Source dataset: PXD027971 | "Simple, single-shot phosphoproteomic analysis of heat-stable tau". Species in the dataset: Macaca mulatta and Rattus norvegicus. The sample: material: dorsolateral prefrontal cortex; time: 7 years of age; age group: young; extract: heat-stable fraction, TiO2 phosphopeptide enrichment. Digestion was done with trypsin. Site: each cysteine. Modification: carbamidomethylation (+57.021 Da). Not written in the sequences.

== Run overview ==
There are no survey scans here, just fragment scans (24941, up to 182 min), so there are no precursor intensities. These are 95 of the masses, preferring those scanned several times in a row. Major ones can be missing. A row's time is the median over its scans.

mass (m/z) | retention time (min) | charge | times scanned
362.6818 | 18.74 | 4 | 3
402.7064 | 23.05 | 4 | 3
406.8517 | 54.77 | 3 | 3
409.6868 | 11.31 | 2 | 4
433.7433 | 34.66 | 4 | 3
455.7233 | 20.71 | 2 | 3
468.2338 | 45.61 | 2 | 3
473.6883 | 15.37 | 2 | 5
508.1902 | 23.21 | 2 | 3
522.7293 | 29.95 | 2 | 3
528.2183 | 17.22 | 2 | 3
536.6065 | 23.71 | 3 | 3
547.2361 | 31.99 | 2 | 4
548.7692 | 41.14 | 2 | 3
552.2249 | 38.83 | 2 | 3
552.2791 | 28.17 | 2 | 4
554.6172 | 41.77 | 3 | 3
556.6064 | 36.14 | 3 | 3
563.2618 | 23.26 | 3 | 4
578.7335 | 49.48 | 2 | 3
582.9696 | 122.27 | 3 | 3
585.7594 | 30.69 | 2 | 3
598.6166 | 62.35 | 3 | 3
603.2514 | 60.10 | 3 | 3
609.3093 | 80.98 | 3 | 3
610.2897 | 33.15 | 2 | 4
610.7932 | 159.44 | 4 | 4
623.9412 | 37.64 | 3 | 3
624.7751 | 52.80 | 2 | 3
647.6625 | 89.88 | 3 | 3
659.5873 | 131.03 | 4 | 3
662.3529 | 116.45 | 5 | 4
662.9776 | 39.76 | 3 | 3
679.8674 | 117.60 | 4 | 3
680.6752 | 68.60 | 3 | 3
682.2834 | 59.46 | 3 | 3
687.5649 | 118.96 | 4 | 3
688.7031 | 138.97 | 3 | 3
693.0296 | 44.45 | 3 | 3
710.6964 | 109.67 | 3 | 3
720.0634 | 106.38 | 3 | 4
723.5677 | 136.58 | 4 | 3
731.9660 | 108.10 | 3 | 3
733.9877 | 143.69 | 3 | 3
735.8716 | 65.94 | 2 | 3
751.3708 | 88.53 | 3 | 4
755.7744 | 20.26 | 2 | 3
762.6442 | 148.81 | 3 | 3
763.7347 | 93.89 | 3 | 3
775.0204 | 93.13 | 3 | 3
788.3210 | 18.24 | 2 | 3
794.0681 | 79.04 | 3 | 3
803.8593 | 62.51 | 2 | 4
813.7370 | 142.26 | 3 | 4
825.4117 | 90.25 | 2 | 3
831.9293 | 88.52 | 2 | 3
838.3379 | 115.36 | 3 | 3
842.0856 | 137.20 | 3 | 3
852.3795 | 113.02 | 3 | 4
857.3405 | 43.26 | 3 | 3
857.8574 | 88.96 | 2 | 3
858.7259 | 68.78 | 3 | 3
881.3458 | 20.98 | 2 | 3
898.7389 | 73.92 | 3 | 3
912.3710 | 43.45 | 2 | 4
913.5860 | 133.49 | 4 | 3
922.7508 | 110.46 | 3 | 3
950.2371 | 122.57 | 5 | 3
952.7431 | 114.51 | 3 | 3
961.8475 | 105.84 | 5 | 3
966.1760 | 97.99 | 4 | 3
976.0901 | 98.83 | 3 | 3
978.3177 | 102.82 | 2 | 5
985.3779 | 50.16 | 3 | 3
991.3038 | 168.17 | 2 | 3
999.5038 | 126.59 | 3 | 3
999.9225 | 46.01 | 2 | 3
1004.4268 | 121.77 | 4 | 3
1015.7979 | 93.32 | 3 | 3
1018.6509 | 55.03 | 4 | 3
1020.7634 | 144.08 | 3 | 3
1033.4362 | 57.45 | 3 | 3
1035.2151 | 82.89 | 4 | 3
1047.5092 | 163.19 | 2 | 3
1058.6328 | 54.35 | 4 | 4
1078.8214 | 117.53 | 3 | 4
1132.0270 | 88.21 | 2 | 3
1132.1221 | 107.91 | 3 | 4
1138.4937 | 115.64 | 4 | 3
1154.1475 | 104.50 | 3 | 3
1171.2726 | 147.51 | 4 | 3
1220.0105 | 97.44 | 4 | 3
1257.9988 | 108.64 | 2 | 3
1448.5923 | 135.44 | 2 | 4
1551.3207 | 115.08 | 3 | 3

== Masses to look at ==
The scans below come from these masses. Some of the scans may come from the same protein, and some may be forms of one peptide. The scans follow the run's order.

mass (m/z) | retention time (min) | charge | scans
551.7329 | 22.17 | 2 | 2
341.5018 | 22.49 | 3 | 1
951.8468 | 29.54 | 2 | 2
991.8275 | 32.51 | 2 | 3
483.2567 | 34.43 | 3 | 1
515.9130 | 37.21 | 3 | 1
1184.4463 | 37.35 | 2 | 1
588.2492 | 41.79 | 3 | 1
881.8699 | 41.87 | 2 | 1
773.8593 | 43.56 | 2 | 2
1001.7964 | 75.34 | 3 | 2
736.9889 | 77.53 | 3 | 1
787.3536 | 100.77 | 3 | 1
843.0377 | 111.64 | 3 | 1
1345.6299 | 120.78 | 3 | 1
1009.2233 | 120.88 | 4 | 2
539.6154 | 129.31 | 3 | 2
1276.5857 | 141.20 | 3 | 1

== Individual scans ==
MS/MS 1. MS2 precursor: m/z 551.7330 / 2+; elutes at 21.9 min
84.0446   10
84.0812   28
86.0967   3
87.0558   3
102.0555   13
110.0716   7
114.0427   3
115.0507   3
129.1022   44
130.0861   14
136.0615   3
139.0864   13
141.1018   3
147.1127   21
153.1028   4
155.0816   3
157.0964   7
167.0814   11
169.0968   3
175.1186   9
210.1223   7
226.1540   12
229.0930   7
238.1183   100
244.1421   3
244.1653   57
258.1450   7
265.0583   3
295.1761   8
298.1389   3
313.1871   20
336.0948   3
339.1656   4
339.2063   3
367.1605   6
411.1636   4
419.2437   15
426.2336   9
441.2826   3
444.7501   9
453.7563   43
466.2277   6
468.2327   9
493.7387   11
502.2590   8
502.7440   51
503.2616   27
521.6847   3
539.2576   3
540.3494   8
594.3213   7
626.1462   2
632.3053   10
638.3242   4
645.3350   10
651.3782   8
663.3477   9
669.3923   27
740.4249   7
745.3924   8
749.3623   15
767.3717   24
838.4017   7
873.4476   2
Peaks accounted for: 147.1127: y1 +K, 244.1653: y2 +P, 411.1636: y3 +S(ph), 539.2576: y4 +K, 638.3242: y5 +V, 767.3717: y6 +E, 838.4017: y7 +A, 468.2327: y8²⁺ +P, 265.0583: b2 +S(ph)P, 336.0948: b3 +A, 129.1022: y1-H2O, 130.0861: y1-NH3, 226.1540: y2-H2O, 313.1871: y3-H3PO4, 441.2826: y4-H3PO4, 540.3494: y5-H3PO4, 669.3923: y6-H3PO4, 749.3623: y6-H2O, 740.4249: y7-H3PO4, 419.2437: y8-H3PO4²⁺, 167.0814: b2-H3PO4, 238.1183: b3-H3PO4, 367.1605: b4-H3PO4, 466.2277: b5-H3PO4, 594.3213: b6-H3PO4, 502.7440: p-H3PO4²⁺, 141.1018: int(PA-CO), 169.0968: int(PA), 298.1389: int(PAE), 84.0446: imm E-H2O, 84.0812: imm K-NH3, 102.0555: imm E
Sequence: S(ph)PAEVKS(ph)PK (moderate); alternatively S(ph)PEAVKS(ph)PK (very weak)
These differ by one swap of neighbours.

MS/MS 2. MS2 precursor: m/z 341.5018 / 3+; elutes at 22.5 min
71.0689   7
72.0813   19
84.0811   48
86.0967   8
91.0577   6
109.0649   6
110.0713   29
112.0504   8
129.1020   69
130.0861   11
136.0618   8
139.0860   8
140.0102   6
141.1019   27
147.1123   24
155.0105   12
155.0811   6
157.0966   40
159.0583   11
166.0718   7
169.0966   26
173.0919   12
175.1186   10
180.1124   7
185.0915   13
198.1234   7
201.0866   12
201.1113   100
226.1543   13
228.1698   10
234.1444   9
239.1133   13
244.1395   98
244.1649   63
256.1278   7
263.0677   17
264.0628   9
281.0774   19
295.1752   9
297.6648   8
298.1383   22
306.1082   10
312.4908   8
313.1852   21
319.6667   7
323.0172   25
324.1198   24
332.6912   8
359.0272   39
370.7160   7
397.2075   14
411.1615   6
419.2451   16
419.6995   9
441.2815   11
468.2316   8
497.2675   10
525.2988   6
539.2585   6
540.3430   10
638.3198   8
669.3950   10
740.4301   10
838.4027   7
Peaks accounted for: 147.1123: y1 +K, 244.1649: y2 +P, 411.1615: y3 +S(ph), 539.2585: y4 +K, 638.3198: y5 +V, 319.6667: y5²⁺, 838.4027: y7 +EA, 468.2316: y8²⁺ +P, 312.4908: y8³⁺, 185.0915: b2 +SP, 129.1020: y1-H2O, 130.0861: y1-NH3, 226.1543: y2-H2O, 313.1852: y3-H3PO4, 441.2815: y4-H3PO4, 540.3430: y5-H3PO4, 740.4301: y7-H3PO4, 370.7160: y7-H3PO4²⁺, 419.2451: y8-H3PO4²⁺, 297.6648: b6-H2O²⁺, 157.0966: a2, 298.1383: int(PEA), 397.2075: int(PEAV), 525.2988: int(PEAVK), 72.0813: imm V, 84.0811: imm K-NH3
Sequence: SPEAVKS(ph)PK (very strong)

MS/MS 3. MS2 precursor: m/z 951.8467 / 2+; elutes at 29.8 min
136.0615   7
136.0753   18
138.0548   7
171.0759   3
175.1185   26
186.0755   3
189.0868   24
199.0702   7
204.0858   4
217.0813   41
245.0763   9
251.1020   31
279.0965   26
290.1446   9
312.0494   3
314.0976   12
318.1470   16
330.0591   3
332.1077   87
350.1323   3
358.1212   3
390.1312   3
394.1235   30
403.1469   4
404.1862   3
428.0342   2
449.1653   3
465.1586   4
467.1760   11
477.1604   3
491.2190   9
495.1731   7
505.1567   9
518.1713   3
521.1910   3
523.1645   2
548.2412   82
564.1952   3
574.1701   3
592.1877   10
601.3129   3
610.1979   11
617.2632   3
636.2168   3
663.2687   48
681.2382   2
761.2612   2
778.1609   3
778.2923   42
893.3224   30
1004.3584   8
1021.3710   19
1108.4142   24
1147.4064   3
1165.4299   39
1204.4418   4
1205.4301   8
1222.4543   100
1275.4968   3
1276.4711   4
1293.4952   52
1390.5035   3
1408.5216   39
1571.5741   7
Peaks accounted for: 175.1185: y1 +R, 290.1446: y2 +D, 404.1862: y3 +N, 491.2190: y4 +S, 548.2412: y5 +G, 663.2687: y6 +D, 778.2923: y7 +D, 893.3224: y8 +D, 1021.3710: y9 +Q, 1108.4142: y10 +S, 1165.4299: y11 +G, 1222.4543: y12 +G, 1293.4952: y13 +A, 1408.5216: y14 +D, 1571.5741: y15 +Y, 217.0813: b2 +SE, 332.1077: b3 +D, 495.1731: b4 +Y, 610.1979: b5 +D, 681.2382: b6 +A, 761.2612: y7-NH3, 1004.3584: y9-NH3, 1147.4064: y11-H2O, 1204.4418: y12-H2O, 1205.4301: y12-NH3, 1275.4968: y13-H2O, 1276.4711: y13-NH3, 1390.5035: y14-H2O, 199.0702: b2-H2O, 314.0976: b3-H2O, 477.1604: b4-H2O, 592.1877: b5-H2O, 189.0868: a2, 467.1760: a4, 245.0763: int(ED), 251.1020: int(DY-CO), 279.0965: int(DY), 350.1323: int(YDA), 394.1235: int(DYD), 465.1586: int(DYDA), 523.1645: int(EDYD), 136.0753: imm Y
Sequence: SEDYDAGGSQDDDGSNDR (very strong)

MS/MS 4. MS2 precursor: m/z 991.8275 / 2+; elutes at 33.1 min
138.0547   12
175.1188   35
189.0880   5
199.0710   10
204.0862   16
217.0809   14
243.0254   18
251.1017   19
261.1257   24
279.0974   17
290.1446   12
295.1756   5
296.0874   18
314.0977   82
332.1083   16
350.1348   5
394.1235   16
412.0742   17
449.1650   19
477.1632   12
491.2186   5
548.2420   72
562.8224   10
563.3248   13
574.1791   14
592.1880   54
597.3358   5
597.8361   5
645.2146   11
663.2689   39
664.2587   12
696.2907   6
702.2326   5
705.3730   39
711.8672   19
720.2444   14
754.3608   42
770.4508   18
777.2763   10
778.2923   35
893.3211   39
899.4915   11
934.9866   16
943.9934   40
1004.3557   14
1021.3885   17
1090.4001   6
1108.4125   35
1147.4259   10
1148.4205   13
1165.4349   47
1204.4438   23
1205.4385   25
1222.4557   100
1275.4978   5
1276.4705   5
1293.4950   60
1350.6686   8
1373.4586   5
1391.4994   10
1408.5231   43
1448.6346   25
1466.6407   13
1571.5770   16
Against scan 3, the neutral mass is about 79.96 Da heavier. Shared peaks include scan 3's y8, y9, y10, y11, y12, y13, y14 and y15. Shifted by that mass: that scan's b3 to 412.0742.
Peaks accounted for: 175.1188: y1 +R, 290.1446: y2 +D, 491.2186: y4 +SN, 548.2420: y5 +G, 663.2689: y6 +D, 778.2923: y7 +D, 893.3211: y8 +D, 1021.3885: y9 +Q, 1108.4125: y10 +S, 1165.4349: y11 +G, 1222.4557: y12 +G, 1293.4950: y13 +A, 1408.5231: y14 +D, 1571.5770: y15 +Y, 412.0742: b3 +S(ph)ED, 1004.3557: y9-NH3, 1090.4001: y10-H2O, 1147.4259: y11-H2O, 1204.4438: y12-H2O, 1205.4385: y12-NH3, 1276.4705: y13-NH3, 1391.4994: y14-NH3, 199.0710: b2-H3PO4, 314.0977: b3-H3PO4, 477.1632: b4-H3PO4, 592.1880: b5-H3PO4, 720.2444: b7-H3PO4, 251.1017: int(DY-CO), 279.0974: int(DY), 350.1348: int(YDA), 394.1235: int(DYD), 1148.4205: y11-H2O+i
Sequence: S(ph)EDYDAGGSQDDDGSNDR (very strong)

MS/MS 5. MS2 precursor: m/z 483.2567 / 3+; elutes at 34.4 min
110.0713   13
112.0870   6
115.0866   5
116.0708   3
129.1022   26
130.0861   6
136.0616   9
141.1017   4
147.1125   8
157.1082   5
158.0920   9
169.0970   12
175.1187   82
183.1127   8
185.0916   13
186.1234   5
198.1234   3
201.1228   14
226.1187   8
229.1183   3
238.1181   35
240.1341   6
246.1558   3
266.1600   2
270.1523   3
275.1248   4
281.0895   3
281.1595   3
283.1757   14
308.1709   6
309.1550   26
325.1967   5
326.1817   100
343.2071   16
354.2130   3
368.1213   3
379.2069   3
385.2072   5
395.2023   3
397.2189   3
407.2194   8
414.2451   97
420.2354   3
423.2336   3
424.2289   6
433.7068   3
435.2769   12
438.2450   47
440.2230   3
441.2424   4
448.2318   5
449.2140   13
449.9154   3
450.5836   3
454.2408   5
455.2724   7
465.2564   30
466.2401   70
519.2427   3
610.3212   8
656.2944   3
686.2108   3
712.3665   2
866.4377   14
Peaks accounted for: 147.1125: y1 +K, 519.2427: y4 +DQE, 656.2944: y5 +H, 866.4377: y7 +PL, 610.3212: y10²⁺ +PQK, 407.2194: y10³⁺, 229.1183: b2 +LD, 465.2564: b8²⁺, 129.1022: y1-H2O, 130.0861: y1-NH3, 201.1228: a2, 110.0713: imm H
Sequence: LDPQKPLHDQEK (strong)

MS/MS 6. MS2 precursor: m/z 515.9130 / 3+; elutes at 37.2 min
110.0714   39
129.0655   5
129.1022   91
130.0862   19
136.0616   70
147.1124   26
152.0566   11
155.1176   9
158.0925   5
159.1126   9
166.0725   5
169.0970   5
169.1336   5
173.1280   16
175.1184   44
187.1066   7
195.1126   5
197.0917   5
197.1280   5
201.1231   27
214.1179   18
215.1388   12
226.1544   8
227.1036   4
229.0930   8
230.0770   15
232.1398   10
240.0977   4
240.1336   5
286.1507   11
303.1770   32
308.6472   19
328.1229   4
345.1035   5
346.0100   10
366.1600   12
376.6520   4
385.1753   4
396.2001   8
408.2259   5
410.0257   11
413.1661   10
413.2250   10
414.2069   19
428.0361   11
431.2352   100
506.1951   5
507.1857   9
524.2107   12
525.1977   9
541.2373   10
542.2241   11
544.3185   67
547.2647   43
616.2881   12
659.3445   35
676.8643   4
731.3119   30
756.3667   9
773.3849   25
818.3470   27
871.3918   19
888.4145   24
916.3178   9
Peaks accounted for: 175.1184: y1 +R, 303.1770: y2 +Q, 431.2352: y3 +Q, 544.3185: y4 +I, 659.3445: y5 +D, 773.3849: y6 +N, 888.4145: y7 +D, 214.1179: b2 +VN, 158.0925: y1-NH3, 286.1507: y2-NH3, 413.2250: y3-H2O, 414.2069: y3-NH3, 756.3667: y6-NH3, 871.3918: y7-NH3, 197.0917: b2-NH3, 541.2373: b6-H2O, 542.2241: b6-NH3, 345.1035: int(DND)
Sequence: VNNGSSVDNDIQQR (very strong)

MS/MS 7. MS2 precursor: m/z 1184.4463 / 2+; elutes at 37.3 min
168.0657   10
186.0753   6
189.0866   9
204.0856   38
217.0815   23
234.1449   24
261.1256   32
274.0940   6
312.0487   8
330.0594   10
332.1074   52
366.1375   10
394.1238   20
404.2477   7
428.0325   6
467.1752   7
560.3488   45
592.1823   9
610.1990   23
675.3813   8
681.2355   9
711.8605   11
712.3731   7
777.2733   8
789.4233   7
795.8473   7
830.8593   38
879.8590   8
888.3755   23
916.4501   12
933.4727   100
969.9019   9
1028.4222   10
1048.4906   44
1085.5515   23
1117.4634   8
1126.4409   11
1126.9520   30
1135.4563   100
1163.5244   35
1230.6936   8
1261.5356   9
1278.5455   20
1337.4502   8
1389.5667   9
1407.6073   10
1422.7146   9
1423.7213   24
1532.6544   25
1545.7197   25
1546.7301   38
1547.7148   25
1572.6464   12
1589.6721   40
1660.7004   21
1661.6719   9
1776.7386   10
Compared with scan 4, this peptide measures about 385.24 Da heavier. Moved by the same mass: that scan's y1 to 560.3488 (y5 here), y2 to 675.3813 (y6 here), y5 to 933.4727 (y9 here), y6 to 1048.4906 (y10 here), y7 to 1163.5244 (y11 here).
Peaks accounted for: 234.1449: y2 +SK, 404.2477: y4 +GI, 560.3488: y5 +R, 675.3813: y6 +D, 789.4233: y7 +N, 933.4727: y9 +GS, 1048.4906: y10 +D, 1163.5244: y11 +D, 1278.5455: y12 +D, 879.8590: y17²⁺, 217.0815: b2 +SE, 332.1074: b3 +D, 610.1990: b5 +YD, 681.2355: b6 +A, 916.4501: y9-NH3, 1261.5356: y12-NH3, 1389.5667: y13-NH3, 1532.6544: y15-H3PO4, 1589.6721: y16-H3PO4, 1660.7004: y17-H3PO4, 830.8593: y17-H3PO4²⁺, 888.3755: y18-H3PO4²⁺, 969.9019: y19-H3PO4²⁺, 592.1823: b5-H2O, 777.2733: b8-H2O, 1337.4502: b13-H3PO4, 189.0866: a2, 1135.4563: p-H3PO4²⁺, 394.1238: int(DYD)
Sequence: SEDYDAGGS(ph)QDDDGSNDRGISK (very strong)

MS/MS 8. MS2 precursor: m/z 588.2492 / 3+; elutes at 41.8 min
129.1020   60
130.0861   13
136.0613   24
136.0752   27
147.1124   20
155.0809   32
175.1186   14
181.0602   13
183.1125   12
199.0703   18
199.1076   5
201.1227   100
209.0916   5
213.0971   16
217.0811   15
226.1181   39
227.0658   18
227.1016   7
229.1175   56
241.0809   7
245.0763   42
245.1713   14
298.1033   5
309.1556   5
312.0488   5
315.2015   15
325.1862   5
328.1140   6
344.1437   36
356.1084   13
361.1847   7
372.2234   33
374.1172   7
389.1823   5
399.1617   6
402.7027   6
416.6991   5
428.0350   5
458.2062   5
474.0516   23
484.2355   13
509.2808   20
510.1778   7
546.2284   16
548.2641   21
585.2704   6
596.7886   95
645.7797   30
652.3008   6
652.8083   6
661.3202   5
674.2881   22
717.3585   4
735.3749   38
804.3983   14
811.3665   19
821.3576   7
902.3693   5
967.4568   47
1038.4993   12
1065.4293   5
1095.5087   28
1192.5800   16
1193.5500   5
Peaks accounted for: 147.1124: y1 +K, 315.2015: y3 +PA, 372.2234: y4 +G, 509.2808: y5 +H, 735.3749: y7 +PE, 902.3693: y8 +S(ph), 1065.4293: y9 +Y, 645.7797: y12²⁺ +PGA, 229.1175: b2 +VE, 344.1437: b3 +D, 129.1020: y1-H2O, 130.0861: y1-NH3, 717.3585: y7-H2O, 804.3983: y8-H3PO4, 402.7027: y8-H3PO4²⁺, 967.4568: y9-H3PO4, 484.2355: y9-H3PO4²⁺, 1038.4993: y10-H3PO4, 1095.5087: y11-H3PO4, 548.2641: y11-H3PO4²⁺, 1192.5800: y12-H3PO4, 596.7886: y12-H3PO4²⁺, 201.1227: a2, 155.0809: int(PG), 199.1076: int(EP-CO), 209.0916: int(EP-H2O), 217.0811: int(ED-CO), 226.1181: int(PGA), 227.0658: int(ED-H2O), 227.1016: int(EP), 245.0763: int(ED), 356.1084: int(EDE-H2O), 374.1172: int(EDE), 389.1823: int(PGAY), 136.0752: imm Y
Sequence: VEDEPGAYS(ph)PEHGPAK (very strong)

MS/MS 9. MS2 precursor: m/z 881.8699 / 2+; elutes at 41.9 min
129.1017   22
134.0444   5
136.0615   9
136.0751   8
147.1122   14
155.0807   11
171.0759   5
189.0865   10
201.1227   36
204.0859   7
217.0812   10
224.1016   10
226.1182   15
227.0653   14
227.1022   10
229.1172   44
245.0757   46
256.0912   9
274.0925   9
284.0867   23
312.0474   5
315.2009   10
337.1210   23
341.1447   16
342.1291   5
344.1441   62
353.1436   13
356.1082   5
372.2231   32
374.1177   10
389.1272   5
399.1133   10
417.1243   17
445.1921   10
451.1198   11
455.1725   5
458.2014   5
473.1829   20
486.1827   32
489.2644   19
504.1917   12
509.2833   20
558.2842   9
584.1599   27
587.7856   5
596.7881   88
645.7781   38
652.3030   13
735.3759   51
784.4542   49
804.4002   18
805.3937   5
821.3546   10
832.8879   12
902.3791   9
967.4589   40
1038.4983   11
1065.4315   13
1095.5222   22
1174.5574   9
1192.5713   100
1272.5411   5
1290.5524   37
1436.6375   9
Same neutral mass as scan 8, in a different charge state and at about the same time. Shared peaks include scan 8's y1, y3, y4, y5, y7, y8, y9 and y12²⁺.
Peaks accounted for: 147.1122: y1 +K, 315.2009: y3 +PA, 372.2231: y4 +G, 509.2833: y5 +H, 735.3759: y7 +PE, 902.3791: y8 +S(ph), 1065.4315: y9 +Y, 1290.5524: y12 +PGA, 645.7781: y12²⁺, 229.1172: b2 +VE, 344.1441: b3 +D, 473.1829: b4 +E, 129.1017: y1-H2O, 804.4002: y8-H3PO4, 967.4589: y9-H3PO4, 1038.4983: y10-H3PO4, 1095.5222: y11-H3PO4, 1192.5713: y12-H3PO4, 1272.5411: y12-H2O, 596.7881: y12-H3PO4²⁺, 1436.6375: y14-H3PO4, 455.1725: b4-H2O, 201.1227: a2, 445.1921: a4, 832.8879: p-H3PO4²⁺, 155.0807: int(PG), 217.0812: int(ED-CO), 226.1182: int(PGA), 227.0653: int(ED-H2O), 227.1022: int(EP), 245.0757: int(ED), 342.1291: int(DEP), 356.1082: int(EDE-H2O), 374.1177: int(EDE), 136.0751: imm Y
Sequence: VEDEPGAYS(ph)PEHGPAK (very strong)

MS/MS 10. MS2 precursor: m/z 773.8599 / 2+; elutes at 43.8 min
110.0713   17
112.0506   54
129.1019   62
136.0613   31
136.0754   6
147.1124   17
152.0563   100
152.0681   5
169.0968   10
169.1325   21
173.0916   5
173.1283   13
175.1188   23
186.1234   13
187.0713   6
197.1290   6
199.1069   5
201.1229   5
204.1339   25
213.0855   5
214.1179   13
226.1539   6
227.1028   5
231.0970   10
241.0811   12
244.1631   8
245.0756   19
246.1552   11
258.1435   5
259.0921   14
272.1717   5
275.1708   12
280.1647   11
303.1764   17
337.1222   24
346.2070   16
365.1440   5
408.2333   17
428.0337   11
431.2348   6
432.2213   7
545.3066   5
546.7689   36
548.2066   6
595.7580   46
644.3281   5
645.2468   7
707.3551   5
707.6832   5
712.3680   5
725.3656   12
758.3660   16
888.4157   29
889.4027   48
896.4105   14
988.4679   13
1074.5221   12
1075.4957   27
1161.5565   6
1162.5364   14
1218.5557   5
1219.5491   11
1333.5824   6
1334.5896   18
Relative to scan 6, the neutral mass is about 0.99 Da heavier. Shared peaks include scan 6's b2, y1 and y2. Moved by the same mass: that scan's y3 to 432.2213, y4 to 545.3066, y7 to 889.4027.
Peaks accounted for: 175.1188: y1 +R, 303.1764: y2 +Q, 432.2213: y3 +Q(deam), 545.3066: y4 +I, 889.4027: y7 +DND, 988.4679: y8 +V, 1075.4957: y9 +S, 1162.5364: y10 +S, 1219.5491: y11 +G, 1333.5824: y12 +N, 214.1179: b2 +VN, 186.1234: a2
Sequence: VNNGSSVDNDIQ(deam)QR (strong); alternatively VNNGSSVDNDIQQ(deam)R (very weak); alternatively VNNGSSVDN(deam)DIQQR (very weak)
The site of the modification is ambiguous.

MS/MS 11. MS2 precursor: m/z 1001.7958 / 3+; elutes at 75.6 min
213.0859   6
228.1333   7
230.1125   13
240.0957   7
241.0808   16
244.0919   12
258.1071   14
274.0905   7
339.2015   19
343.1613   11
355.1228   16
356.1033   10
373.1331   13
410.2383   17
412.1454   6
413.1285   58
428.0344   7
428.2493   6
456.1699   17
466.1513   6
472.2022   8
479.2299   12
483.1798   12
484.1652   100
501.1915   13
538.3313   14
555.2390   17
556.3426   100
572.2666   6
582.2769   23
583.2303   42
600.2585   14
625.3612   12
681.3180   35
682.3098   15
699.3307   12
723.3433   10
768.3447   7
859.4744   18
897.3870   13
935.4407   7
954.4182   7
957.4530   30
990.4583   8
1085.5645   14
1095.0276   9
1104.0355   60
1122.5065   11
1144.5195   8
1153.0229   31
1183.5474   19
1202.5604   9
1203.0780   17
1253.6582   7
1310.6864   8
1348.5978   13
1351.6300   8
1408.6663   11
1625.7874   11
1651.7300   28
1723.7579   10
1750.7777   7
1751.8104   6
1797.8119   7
Peaks accounted for: 556.3426: y5, 723.3433: y6 +S(ph), 957.4530: y8 +PH, 479.2299: y8²⁺, 1183.5474: y10 +PE, 1351.6300: y12 +PA, 1408.6663: y13 +G, 1723.7579: y16 +GEE, 1153.0229: y22²⁺, 1202.5604: y23²⁺ +V, 258.1071: b2 +QE, 538.3313: y5-H2O, 625.3612: y6-H3PO4, 859.4744: y8-H3PO4, 1085.5645: y10-H3PO4, 1253.6582: y12-H3PO4, 1310.6864: y13-H3PO4, 1625.7874: y16-H3PO4, 1104.0355: y22-H3PO4²⁺, 1144.5195: y22-NH3²⁺, 240.0957: b2-H2O, 241.0808: b2-NH3, 355.1228: b3-NH3, 412.1454: b4-NH3, 483.1798: b5-NH3, 681.3180: b7-NH3, 230.1125: a2, 228.1333: int(GAV), 244.0919: int(EN), 339.2015: int(PLQ), 373.1331: int(GEEG), 410.2383: int(PLQA)
Sequence: QENGAVVPLQAGDGEEGPAPEPHS(ph)PPSKK with an M+1 precursor (strong)

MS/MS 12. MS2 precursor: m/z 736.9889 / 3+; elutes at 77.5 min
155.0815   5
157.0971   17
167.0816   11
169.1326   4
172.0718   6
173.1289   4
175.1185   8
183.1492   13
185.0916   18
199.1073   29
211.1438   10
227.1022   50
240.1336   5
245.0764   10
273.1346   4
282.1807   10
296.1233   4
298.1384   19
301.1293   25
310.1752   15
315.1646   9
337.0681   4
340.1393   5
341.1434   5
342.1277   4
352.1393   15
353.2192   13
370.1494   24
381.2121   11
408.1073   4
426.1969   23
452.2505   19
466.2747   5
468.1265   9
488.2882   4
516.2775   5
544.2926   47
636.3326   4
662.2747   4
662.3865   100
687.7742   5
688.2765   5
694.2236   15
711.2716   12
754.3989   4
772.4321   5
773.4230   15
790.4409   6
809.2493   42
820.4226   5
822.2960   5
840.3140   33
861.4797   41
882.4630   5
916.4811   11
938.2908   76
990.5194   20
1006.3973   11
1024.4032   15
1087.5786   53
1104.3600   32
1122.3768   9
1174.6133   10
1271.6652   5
Peaks accounted for: 310.1752: y2 +YK, 381.2121: y3 +A, 452.2505: y4 +A, 662.3865: y6 +PI, 790.4409: y7 +Q, 861.4797: y8 +A, 990.5194: y9 +E, 1087.5786: y10 +P, 544.2926: y10²⁺, 1174.6133: y11 +S, 1271.6652: y12 +P, 636.3326: y12²⁺, 301.1293: b2 +HY, 468.1265: b3 +S(ph), 694.2236: b5 +PE, 809.2493: b6 +D, 938.2908: b7 +E, 1122.3768: b9 +PS, 773.4230: y7-NH3, 370.1494: b3-H3PO4, 711.2716: b6-H3PO4, 840.3140: b7-H3PO4, 1024.4032: b9-H3PO4, 1104.3600: b9-H2O, 273.1346: a2, 157.0971: int(PS-CO), 167.0816: int(PS-H2O), 183.1492: int(PI-CO), 185.0916: int(PS), 199.1073: int(PE-CO), 211.1438: int(PI), 227.1022: int(PE), 245.0764: int(ED), 282.1807: int(PIA), 298.1384: int(PEA), 342.1277: int(PED), 353.2192: int(PIAA), 426.1969: int(PEAQ), 516.2775: int(PIAAY)
Sequence: HYS(ph)PEDEPSPEAQPIAAYK (very strong)

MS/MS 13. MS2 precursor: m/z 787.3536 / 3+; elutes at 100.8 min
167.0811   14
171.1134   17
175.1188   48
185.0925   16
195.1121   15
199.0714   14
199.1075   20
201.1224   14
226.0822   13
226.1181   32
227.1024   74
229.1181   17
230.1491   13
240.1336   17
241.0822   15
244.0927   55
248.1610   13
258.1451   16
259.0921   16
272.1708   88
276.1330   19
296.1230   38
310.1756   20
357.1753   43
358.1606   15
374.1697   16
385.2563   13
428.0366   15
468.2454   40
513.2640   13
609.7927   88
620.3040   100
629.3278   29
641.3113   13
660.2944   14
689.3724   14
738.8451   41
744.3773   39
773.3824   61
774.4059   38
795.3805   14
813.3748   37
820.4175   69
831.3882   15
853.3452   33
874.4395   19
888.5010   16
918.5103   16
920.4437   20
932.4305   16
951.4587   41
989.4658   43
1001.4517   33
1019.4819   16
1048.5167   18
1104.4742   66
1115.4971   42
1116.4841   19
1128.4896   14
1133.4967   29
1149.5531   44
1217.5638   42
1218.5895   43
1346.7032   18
Peaks accounted for: 175.1188: y1 +R, 272.1708: y2 +P, 385.2563: y3 +I, 629.3278: y5 +DE, 831.3882: y7 +SD, 932.4305: y8 +T, 1116.4841: y19²⁺, 660.2944: b6, 773.3824: b7 +L, 920.4437: b8 +F, 1048.5167: b9 +Q, 813.3748: y7-H2O, 1001.4517: y9-H3PO4, 1115.4971: y10-H3PO4, 240.1336: b2-NH3, 358.1606: int(DEI)
Sequence: KQSSNDLFQVNS(ph)TSDDEIPR (strong); alternatively KQSSNDLFQVNSTS(ph)DDEIPR (very weak)
The site of the modification is ambiguous.

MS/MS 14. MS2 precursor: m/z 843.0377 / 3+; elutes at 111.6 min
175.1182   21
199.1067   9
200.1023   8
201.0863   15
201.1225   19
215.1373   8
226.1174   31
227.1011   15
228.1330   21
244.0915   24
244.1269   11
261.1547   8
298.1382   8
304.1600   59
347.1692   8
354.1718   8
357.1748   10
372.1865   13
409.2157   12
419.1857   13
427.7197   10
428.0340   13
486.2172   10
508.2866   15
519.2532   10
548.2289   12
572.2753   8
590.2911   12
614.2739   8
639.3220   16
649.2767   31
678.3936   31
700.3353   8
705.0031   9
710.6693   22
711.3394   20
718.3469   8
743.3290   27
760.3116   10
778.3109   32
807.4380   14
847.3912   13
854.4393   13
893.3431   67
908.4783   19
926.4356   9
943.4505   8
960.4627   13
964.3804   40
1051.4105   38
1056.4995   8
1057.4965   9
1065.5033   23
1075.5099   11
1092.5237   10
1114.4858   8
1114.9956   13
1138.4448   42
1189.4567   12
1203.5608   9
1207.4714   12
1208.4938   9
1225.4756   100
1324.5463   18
Peaks accounted for: 175.1182: y1 +R, 304.1600: y2 +E, 419.1857: y3 +D, 548.2289: y4 +E, 649.2767: y5 +T, 778.3109: y6 +E, 893.3431: y7 +D, 964.3804: y8 +A, 1051.4105: y9 +S, 1138.4448: y10 +S, 1225.4756: y11 +S, 1324.5463: y12 +V, 244.1269: b3 +GSV, 372.1865: b4 +Q, 519.2532: b5 +F, 590.2911: b6 +A, 718.3469: b7 +Q, 847.3912: b8 +E, 1075.5099: b10 +ID, 1203.5608: b11 +Q, 760.3116: y6-H2O, 1207.4714: y11-H2O, 226.1174: b3-H2O, 354.1718: b4-H2O, 572.2753: b6-H2O, 700.3353: b7-H2O, 943.4505: b9-NH3, 1057.4965: b10-H2O, 200.1023: int(AQ), 228.1330: int(VQ), 244.0915: int(DQ), 347.1692: int(QFA), 357.1748: int(IDQ), 486.2172: int(QEID)
Sequence: GSVQFAQEIDQVSSSADETEDER (very strong)

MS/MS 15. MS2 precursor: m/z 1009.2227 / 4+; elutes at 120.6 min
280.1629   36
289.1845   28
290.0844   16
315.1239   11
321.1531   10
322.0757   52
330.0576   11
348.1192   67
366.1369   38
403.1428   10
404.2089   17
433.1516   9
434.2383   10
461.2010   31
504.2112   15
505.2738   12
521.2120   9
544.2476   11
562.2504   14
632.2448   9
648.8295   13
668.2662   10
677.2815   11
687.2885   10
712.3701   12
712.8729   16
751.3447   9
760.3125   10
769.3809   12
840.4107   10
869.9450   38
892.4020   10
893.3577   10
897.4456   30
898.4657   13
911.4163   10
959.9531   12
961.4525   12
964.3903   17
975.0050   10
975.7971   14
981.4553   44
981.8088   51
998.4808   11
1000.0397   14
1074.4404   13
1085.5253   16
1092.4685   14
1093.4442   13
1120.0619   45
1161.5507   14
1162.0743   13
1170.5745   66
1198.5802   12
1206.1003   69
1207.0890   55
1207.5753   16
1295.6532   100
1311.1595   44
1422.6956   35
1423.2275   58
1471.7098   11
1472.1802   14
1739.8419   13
Peaks accounted for: 289.1845: y3 +AAK, 404.2089: y4 +D, 769.3809: y7 +HLD, 840.4107: y8 +A, 998.4808: y10 +SA, 1085.5253: y11 +S, 1198.5802: y12 +L, 1295.6532: y13 +P, 712.3701: y14²⁺ +K, 869.9450: y17²⁺ +SLD, 1120.0619: y22²⁺, 1170.5745: y23²⁺ +T, 1206.1003: y24²⁺ +A, 1311.1595: y26²⁺ +PL, 1471.7098: y29²⁺ +PGS(ph), 348.1192: b3 +SEM, 461.2010: b4 +L, 562.2504: b5 +T, 893.3577: b8 +SED, 964.3903: b9 +A, 1092.4685: b10 +Q, 981.4553: y10-NH3, 975.0050: y19-NH3²⁺, 1161.5507: y23-H2O²⁺, 1162.0743: y23-NH3²⁺, 1422.6956: y29-H3PO4²⁺, 544.2476: b5-H2O, 760.3125: b7-H2O, 1074.4404: b10-H2O, 322.0757: int(PGS(ph)), 403.1428: int(SEDA), 433.1516: int(TSED), 712.8729: y14²⁺+i
Sequence: SEMLTSEDAQPGS(ph)PLATGTDQVSLDKPLSSAAHLDDAAK (very strong)

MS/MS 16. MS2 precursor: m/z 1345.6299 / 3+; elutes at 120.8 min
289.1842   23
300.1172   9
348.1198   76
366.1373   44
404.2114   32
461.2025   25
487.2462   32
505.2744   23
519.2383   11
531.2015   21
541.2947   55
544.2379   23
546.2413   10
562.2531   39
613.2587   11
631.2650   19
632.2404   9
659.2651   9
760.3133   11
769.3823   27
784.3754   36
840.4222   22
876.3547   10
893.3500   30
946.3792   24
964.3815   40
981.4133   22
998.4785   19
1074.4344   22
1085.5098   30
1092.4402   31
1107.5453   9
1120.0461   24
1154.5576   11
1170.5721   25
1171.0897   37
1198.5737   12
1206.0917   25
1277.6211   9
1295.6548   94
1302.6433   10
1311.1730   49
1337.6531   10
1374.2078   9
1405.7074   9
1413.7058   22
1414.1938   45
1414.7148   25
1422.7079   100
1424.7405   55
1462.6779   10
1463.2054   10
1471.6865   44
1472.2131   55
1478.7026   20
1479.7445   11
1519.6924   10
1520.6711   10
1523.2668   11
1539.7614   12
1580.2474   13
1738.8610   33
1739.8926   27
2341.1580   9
Peaks accounted for: 289.1842: y3 +AAK, 404.2114: y4 +D, 519.2383: y5 +D, 769.3823: y7 +HL, 840.4222: y8 +A, 998.4785: y10 +SA, 1085.5098: y11 +S, 1198.5737: y12 +L, 1295.6548: y13 +P, 1738.8610: y17, 1120.0461: y22²⁺, 1170.5721: y23²⁺ +T, 1206.0917: y24²⁺ +A, 1311.1730: y26²⁺ +PL, 1471.6865: y29²⁺ +PGS(ph), 348.1198: b3 +SEM, 461.2025: b4 +L, 562.2531: b5 +T, 893.3500: b8 +SED, 964.3815: b9 +A, 1092.4402: b10 +Q, 1277.6211: y13-H2O, 1405.7074: y14-H2O, 1302.6433: y26-NH3²⁺, 1374.2078: y28-H3PO4²⁺, 1414.1938: y28-H2O²⁺, 1422.7079: y29-H3PO4²⁺, 1462.6779: y29-H2O²⁺, 1463.2054: y29-NH3²⁺, 544.2379: b5-H2O, 631.2650: b6-H2O, 760.3133: b7-H2O, 946.3792: b9-H2O, 1074.4344: b10-H2O, 541.2947: int(PLATGT)
Sequence: SEMLTSEDAQPGS(ph)PLATGTDQVSLDKPLSSAAHLDDAAK with an M+1 precursor (very strong)

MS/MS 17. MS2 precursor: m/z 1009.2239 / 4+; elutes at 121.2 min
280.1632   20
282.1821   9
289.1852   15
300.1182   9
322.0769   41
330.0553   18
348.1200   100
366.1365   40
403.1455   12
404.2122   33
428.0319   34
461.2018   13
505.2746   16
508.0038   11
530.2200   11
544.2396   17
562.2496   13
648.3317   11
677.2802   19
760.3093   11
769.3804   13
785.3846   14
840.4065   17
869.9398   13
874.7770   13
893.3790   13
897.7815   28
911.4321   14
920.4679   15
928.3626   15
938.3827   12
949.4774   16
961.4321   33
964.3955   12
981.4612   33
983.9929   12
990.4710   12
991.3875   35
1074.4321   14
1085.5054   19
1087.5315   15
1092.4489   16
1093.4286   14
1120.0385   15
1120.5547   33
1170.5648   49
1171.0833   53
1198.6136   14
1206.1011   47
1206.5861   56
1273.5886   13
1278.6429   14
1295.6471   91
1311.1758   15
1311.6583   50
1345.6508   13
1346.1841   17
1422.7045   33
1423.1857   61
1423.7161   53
The same precursor as scan 15. The peaks in common include that scan's y8, y11, y13, y17²⁺, y22²⁺, y23²⁺, y24²⁺ and y26²⁺.
Peaks accounted for: 289.1852: y3 +AAK, 404.2122: y4 +D, 769.3804: y7 +HLD, 840.4065: y8 +A, 1085.5054: y11 +SSA, 1198.6136: y12 +L, 1295.6471: y13 +P, 648.3317: y13²⁺, 869.9398: y17²⁺, 1120.0385: y22²⁺, 1170.5648: y23²⁺ +T, 1206.1011: y24²⁺ +A, 1311.1758: y26²⁺ +PL, 1423.1857: y28²⁺ +GS(ph), 981.4612: y29³⁺ +P, 348.1200: b3 +SEM, 461.2018: b4 +L, 562.2496: b5 +T, 964.3955: b9, 1092.4489: b10 +Q, 1278.6429: y13-NH3, 1345.6508: y27-H3PO4²⁺, 1422.7045: y29-H3PO4²⁺, 544.2396: b5-H2O, 760.3093: b7-H2O, 1074.4321: b10-H2O, 282.1821: int(PLA), 322.0769: int(PGS(ph)), 403.1455: int(SEDA)
Sequence: SEMLTSEDAQPGS(ph)PLATGTDQVSLDKPLSSAAHLDDAAK (strong)

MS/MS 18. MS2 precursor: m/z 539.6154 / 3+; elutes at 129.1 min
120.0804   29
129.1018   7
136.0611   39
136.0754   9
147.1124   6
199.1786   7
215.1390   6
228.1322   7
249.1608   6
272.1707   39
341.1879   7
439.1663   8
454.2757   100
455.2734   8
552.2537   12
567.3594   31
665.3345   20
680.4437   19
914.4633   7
Peaks accounted for: 147.1124: y1 +K, 341.1879: y3 +GH, 454.2757: y4 +L, 567.3594: y5 +I, 129.1018: y1-H2O
Sequence: TNADTDGM(ox)VKILGHK with an M+1 precursor (strong)

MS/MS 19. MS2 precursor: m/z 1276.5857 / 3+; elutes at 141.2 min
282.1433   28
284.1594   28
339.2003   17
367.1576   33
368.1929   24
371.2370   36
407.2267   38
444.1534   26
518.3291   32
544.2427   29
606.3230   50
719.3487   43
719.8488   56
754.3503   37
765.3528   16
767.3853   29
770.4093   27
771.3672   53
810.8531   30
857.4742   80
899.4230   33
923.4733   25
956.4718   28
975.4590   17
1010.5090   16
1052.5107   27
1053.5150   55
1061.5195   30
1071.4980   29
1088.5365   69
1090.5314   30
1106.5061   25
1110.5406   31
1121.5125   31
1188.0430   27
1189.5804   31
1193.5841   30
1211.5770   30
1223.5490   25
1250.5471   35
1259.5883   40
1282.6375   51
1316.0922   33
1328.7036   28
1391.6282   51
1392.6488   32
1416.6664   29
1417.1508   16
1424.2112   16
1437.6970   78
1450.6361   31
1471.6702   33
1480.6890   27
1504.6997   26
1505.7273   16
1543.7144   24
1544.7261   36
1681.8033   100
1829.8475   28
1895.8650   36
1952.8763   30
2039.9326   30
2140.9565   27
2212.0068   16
Peaks accounted for: 407.2267: y3 +YPK, 767.3853: y7, 923.4733: y9 +GV, 1052.5107: y10 +E, 1189.5804: y11 +H, 1391.6282: y13 +SD, 1504.6997: y14 +L, 1895.8650: y17 +PMY, 1952.8763: y18 +G, 2039.9326: y19 +S, 2140.9565: y20 +T, 2212.0068: y21 +A, 1106.5061: y21²⁺, 1188.0430: y22²⁺ +Y, 1223.5490: y23²⁺ +A, 1316.0922: y25²⁺ +NA, 1250.5471: y24-NH3²⁺, 1471.6702: y28-NH3²⁺, 284.1594: b3-H3PO4, 544.2427: b5-H3PO4, 771.3672: b7-H3PO4, 899.4230: b8-H3PO4
Sequence: TLS(ph)MENIQSLNAAYATSGPMYLSDHEGVASTTYPK (weak); alternatively T(ph)LSMENIQSLNAAYATSGPMYLSDHEGVASTTYPK (very weak)
The site of the modification is ambiguous.

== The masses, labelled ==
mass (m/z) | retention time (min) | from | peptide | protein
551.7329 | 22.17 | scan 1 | S(ph)PAEVKS(ph)PK (uncertain) | -
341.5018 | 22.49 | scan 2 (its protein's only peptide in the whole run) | SPEAVKS(ph)PK | TTN (rests on one peptide)
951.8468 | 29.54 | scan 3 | SEDYDAGGSQDDDGSNDR | C1H1orf146
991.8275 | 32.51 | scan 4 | S(ph)EDYDAGGSQDDDGSNDR | C1H1orf146
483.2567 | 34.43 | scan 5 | LDPQKPLHDQEK | C1H1orf146
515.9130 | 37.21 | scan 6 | VNNGSSVDNDIQQR | C1H1orf146
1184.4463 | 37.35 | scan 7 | SEDYDAGGS(ph)QDDDGSNDRGISK | C1H1orf146
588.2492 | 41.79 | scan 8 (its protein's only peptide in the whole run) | VEDEPGAYS(ph)PEHGPAK | SHISA9 (rests on one peptide)
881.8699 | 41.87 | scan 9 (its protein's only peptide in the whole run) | VEDEPGAYS(ph)PEHGPAK | SHISA9 (rests on one peptide)
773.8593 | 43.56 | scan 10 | VNNGSSVDNDIQ(deam)QR (site uncertain) | C1H1orf146
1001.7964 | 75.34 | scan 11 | QENGAVVPLQAGDGEEGPAPEPHS(ph)PPSKK with an M+1 precursor | PRRT2
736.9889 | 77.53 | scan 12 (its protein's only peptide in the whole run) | HYS(ph)PEDEPSPEAQPIAAYK | AAK1 (rests on one peptide)
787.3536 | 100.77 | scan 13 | KQSSNDLFQVNS(ph)TSDDEIPR (site uncertain) | C1H1orf146
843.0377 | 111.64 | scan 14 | GSVQFAQEIDQVSSSADETEDER | C1H1orf146
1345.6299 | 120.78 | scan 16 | SEMLTSEDAQPGS(ph)PLATGTDQVSLDKPLSSAAHLDDAAK with an M+1 precursor | PHACTR3
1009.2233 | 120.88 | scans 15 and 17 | SEMLTSEDAQPGS(ph)PLATGTDQVSLDKPLSSAAHLDDAAK | PHACTR3
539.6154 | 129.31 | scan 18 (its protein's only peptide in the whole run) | TNADTDGM(ox)VKILGHK with an M+1 precursor | Dld (rests on one peptide)
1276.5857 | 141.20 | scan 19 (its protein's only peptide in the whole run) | TLS(ph)MENIQSLNAAYATSGPMYLSDHEGVASTTYPK (site uncertain) | Erc2 (rests on one peptide)

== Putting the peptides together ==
- Scans 3, 4, 5, 6, 7, 10, 13 and 14: 6 peptides of BTB/POZ domain-containing protein 8 (C1H1orf146, A0A5F8A6B3). These scans cover residues 1181-1192, 1437-1458, 1496-1515, 1538-1560 and 1727-1740 of its 1964 residues.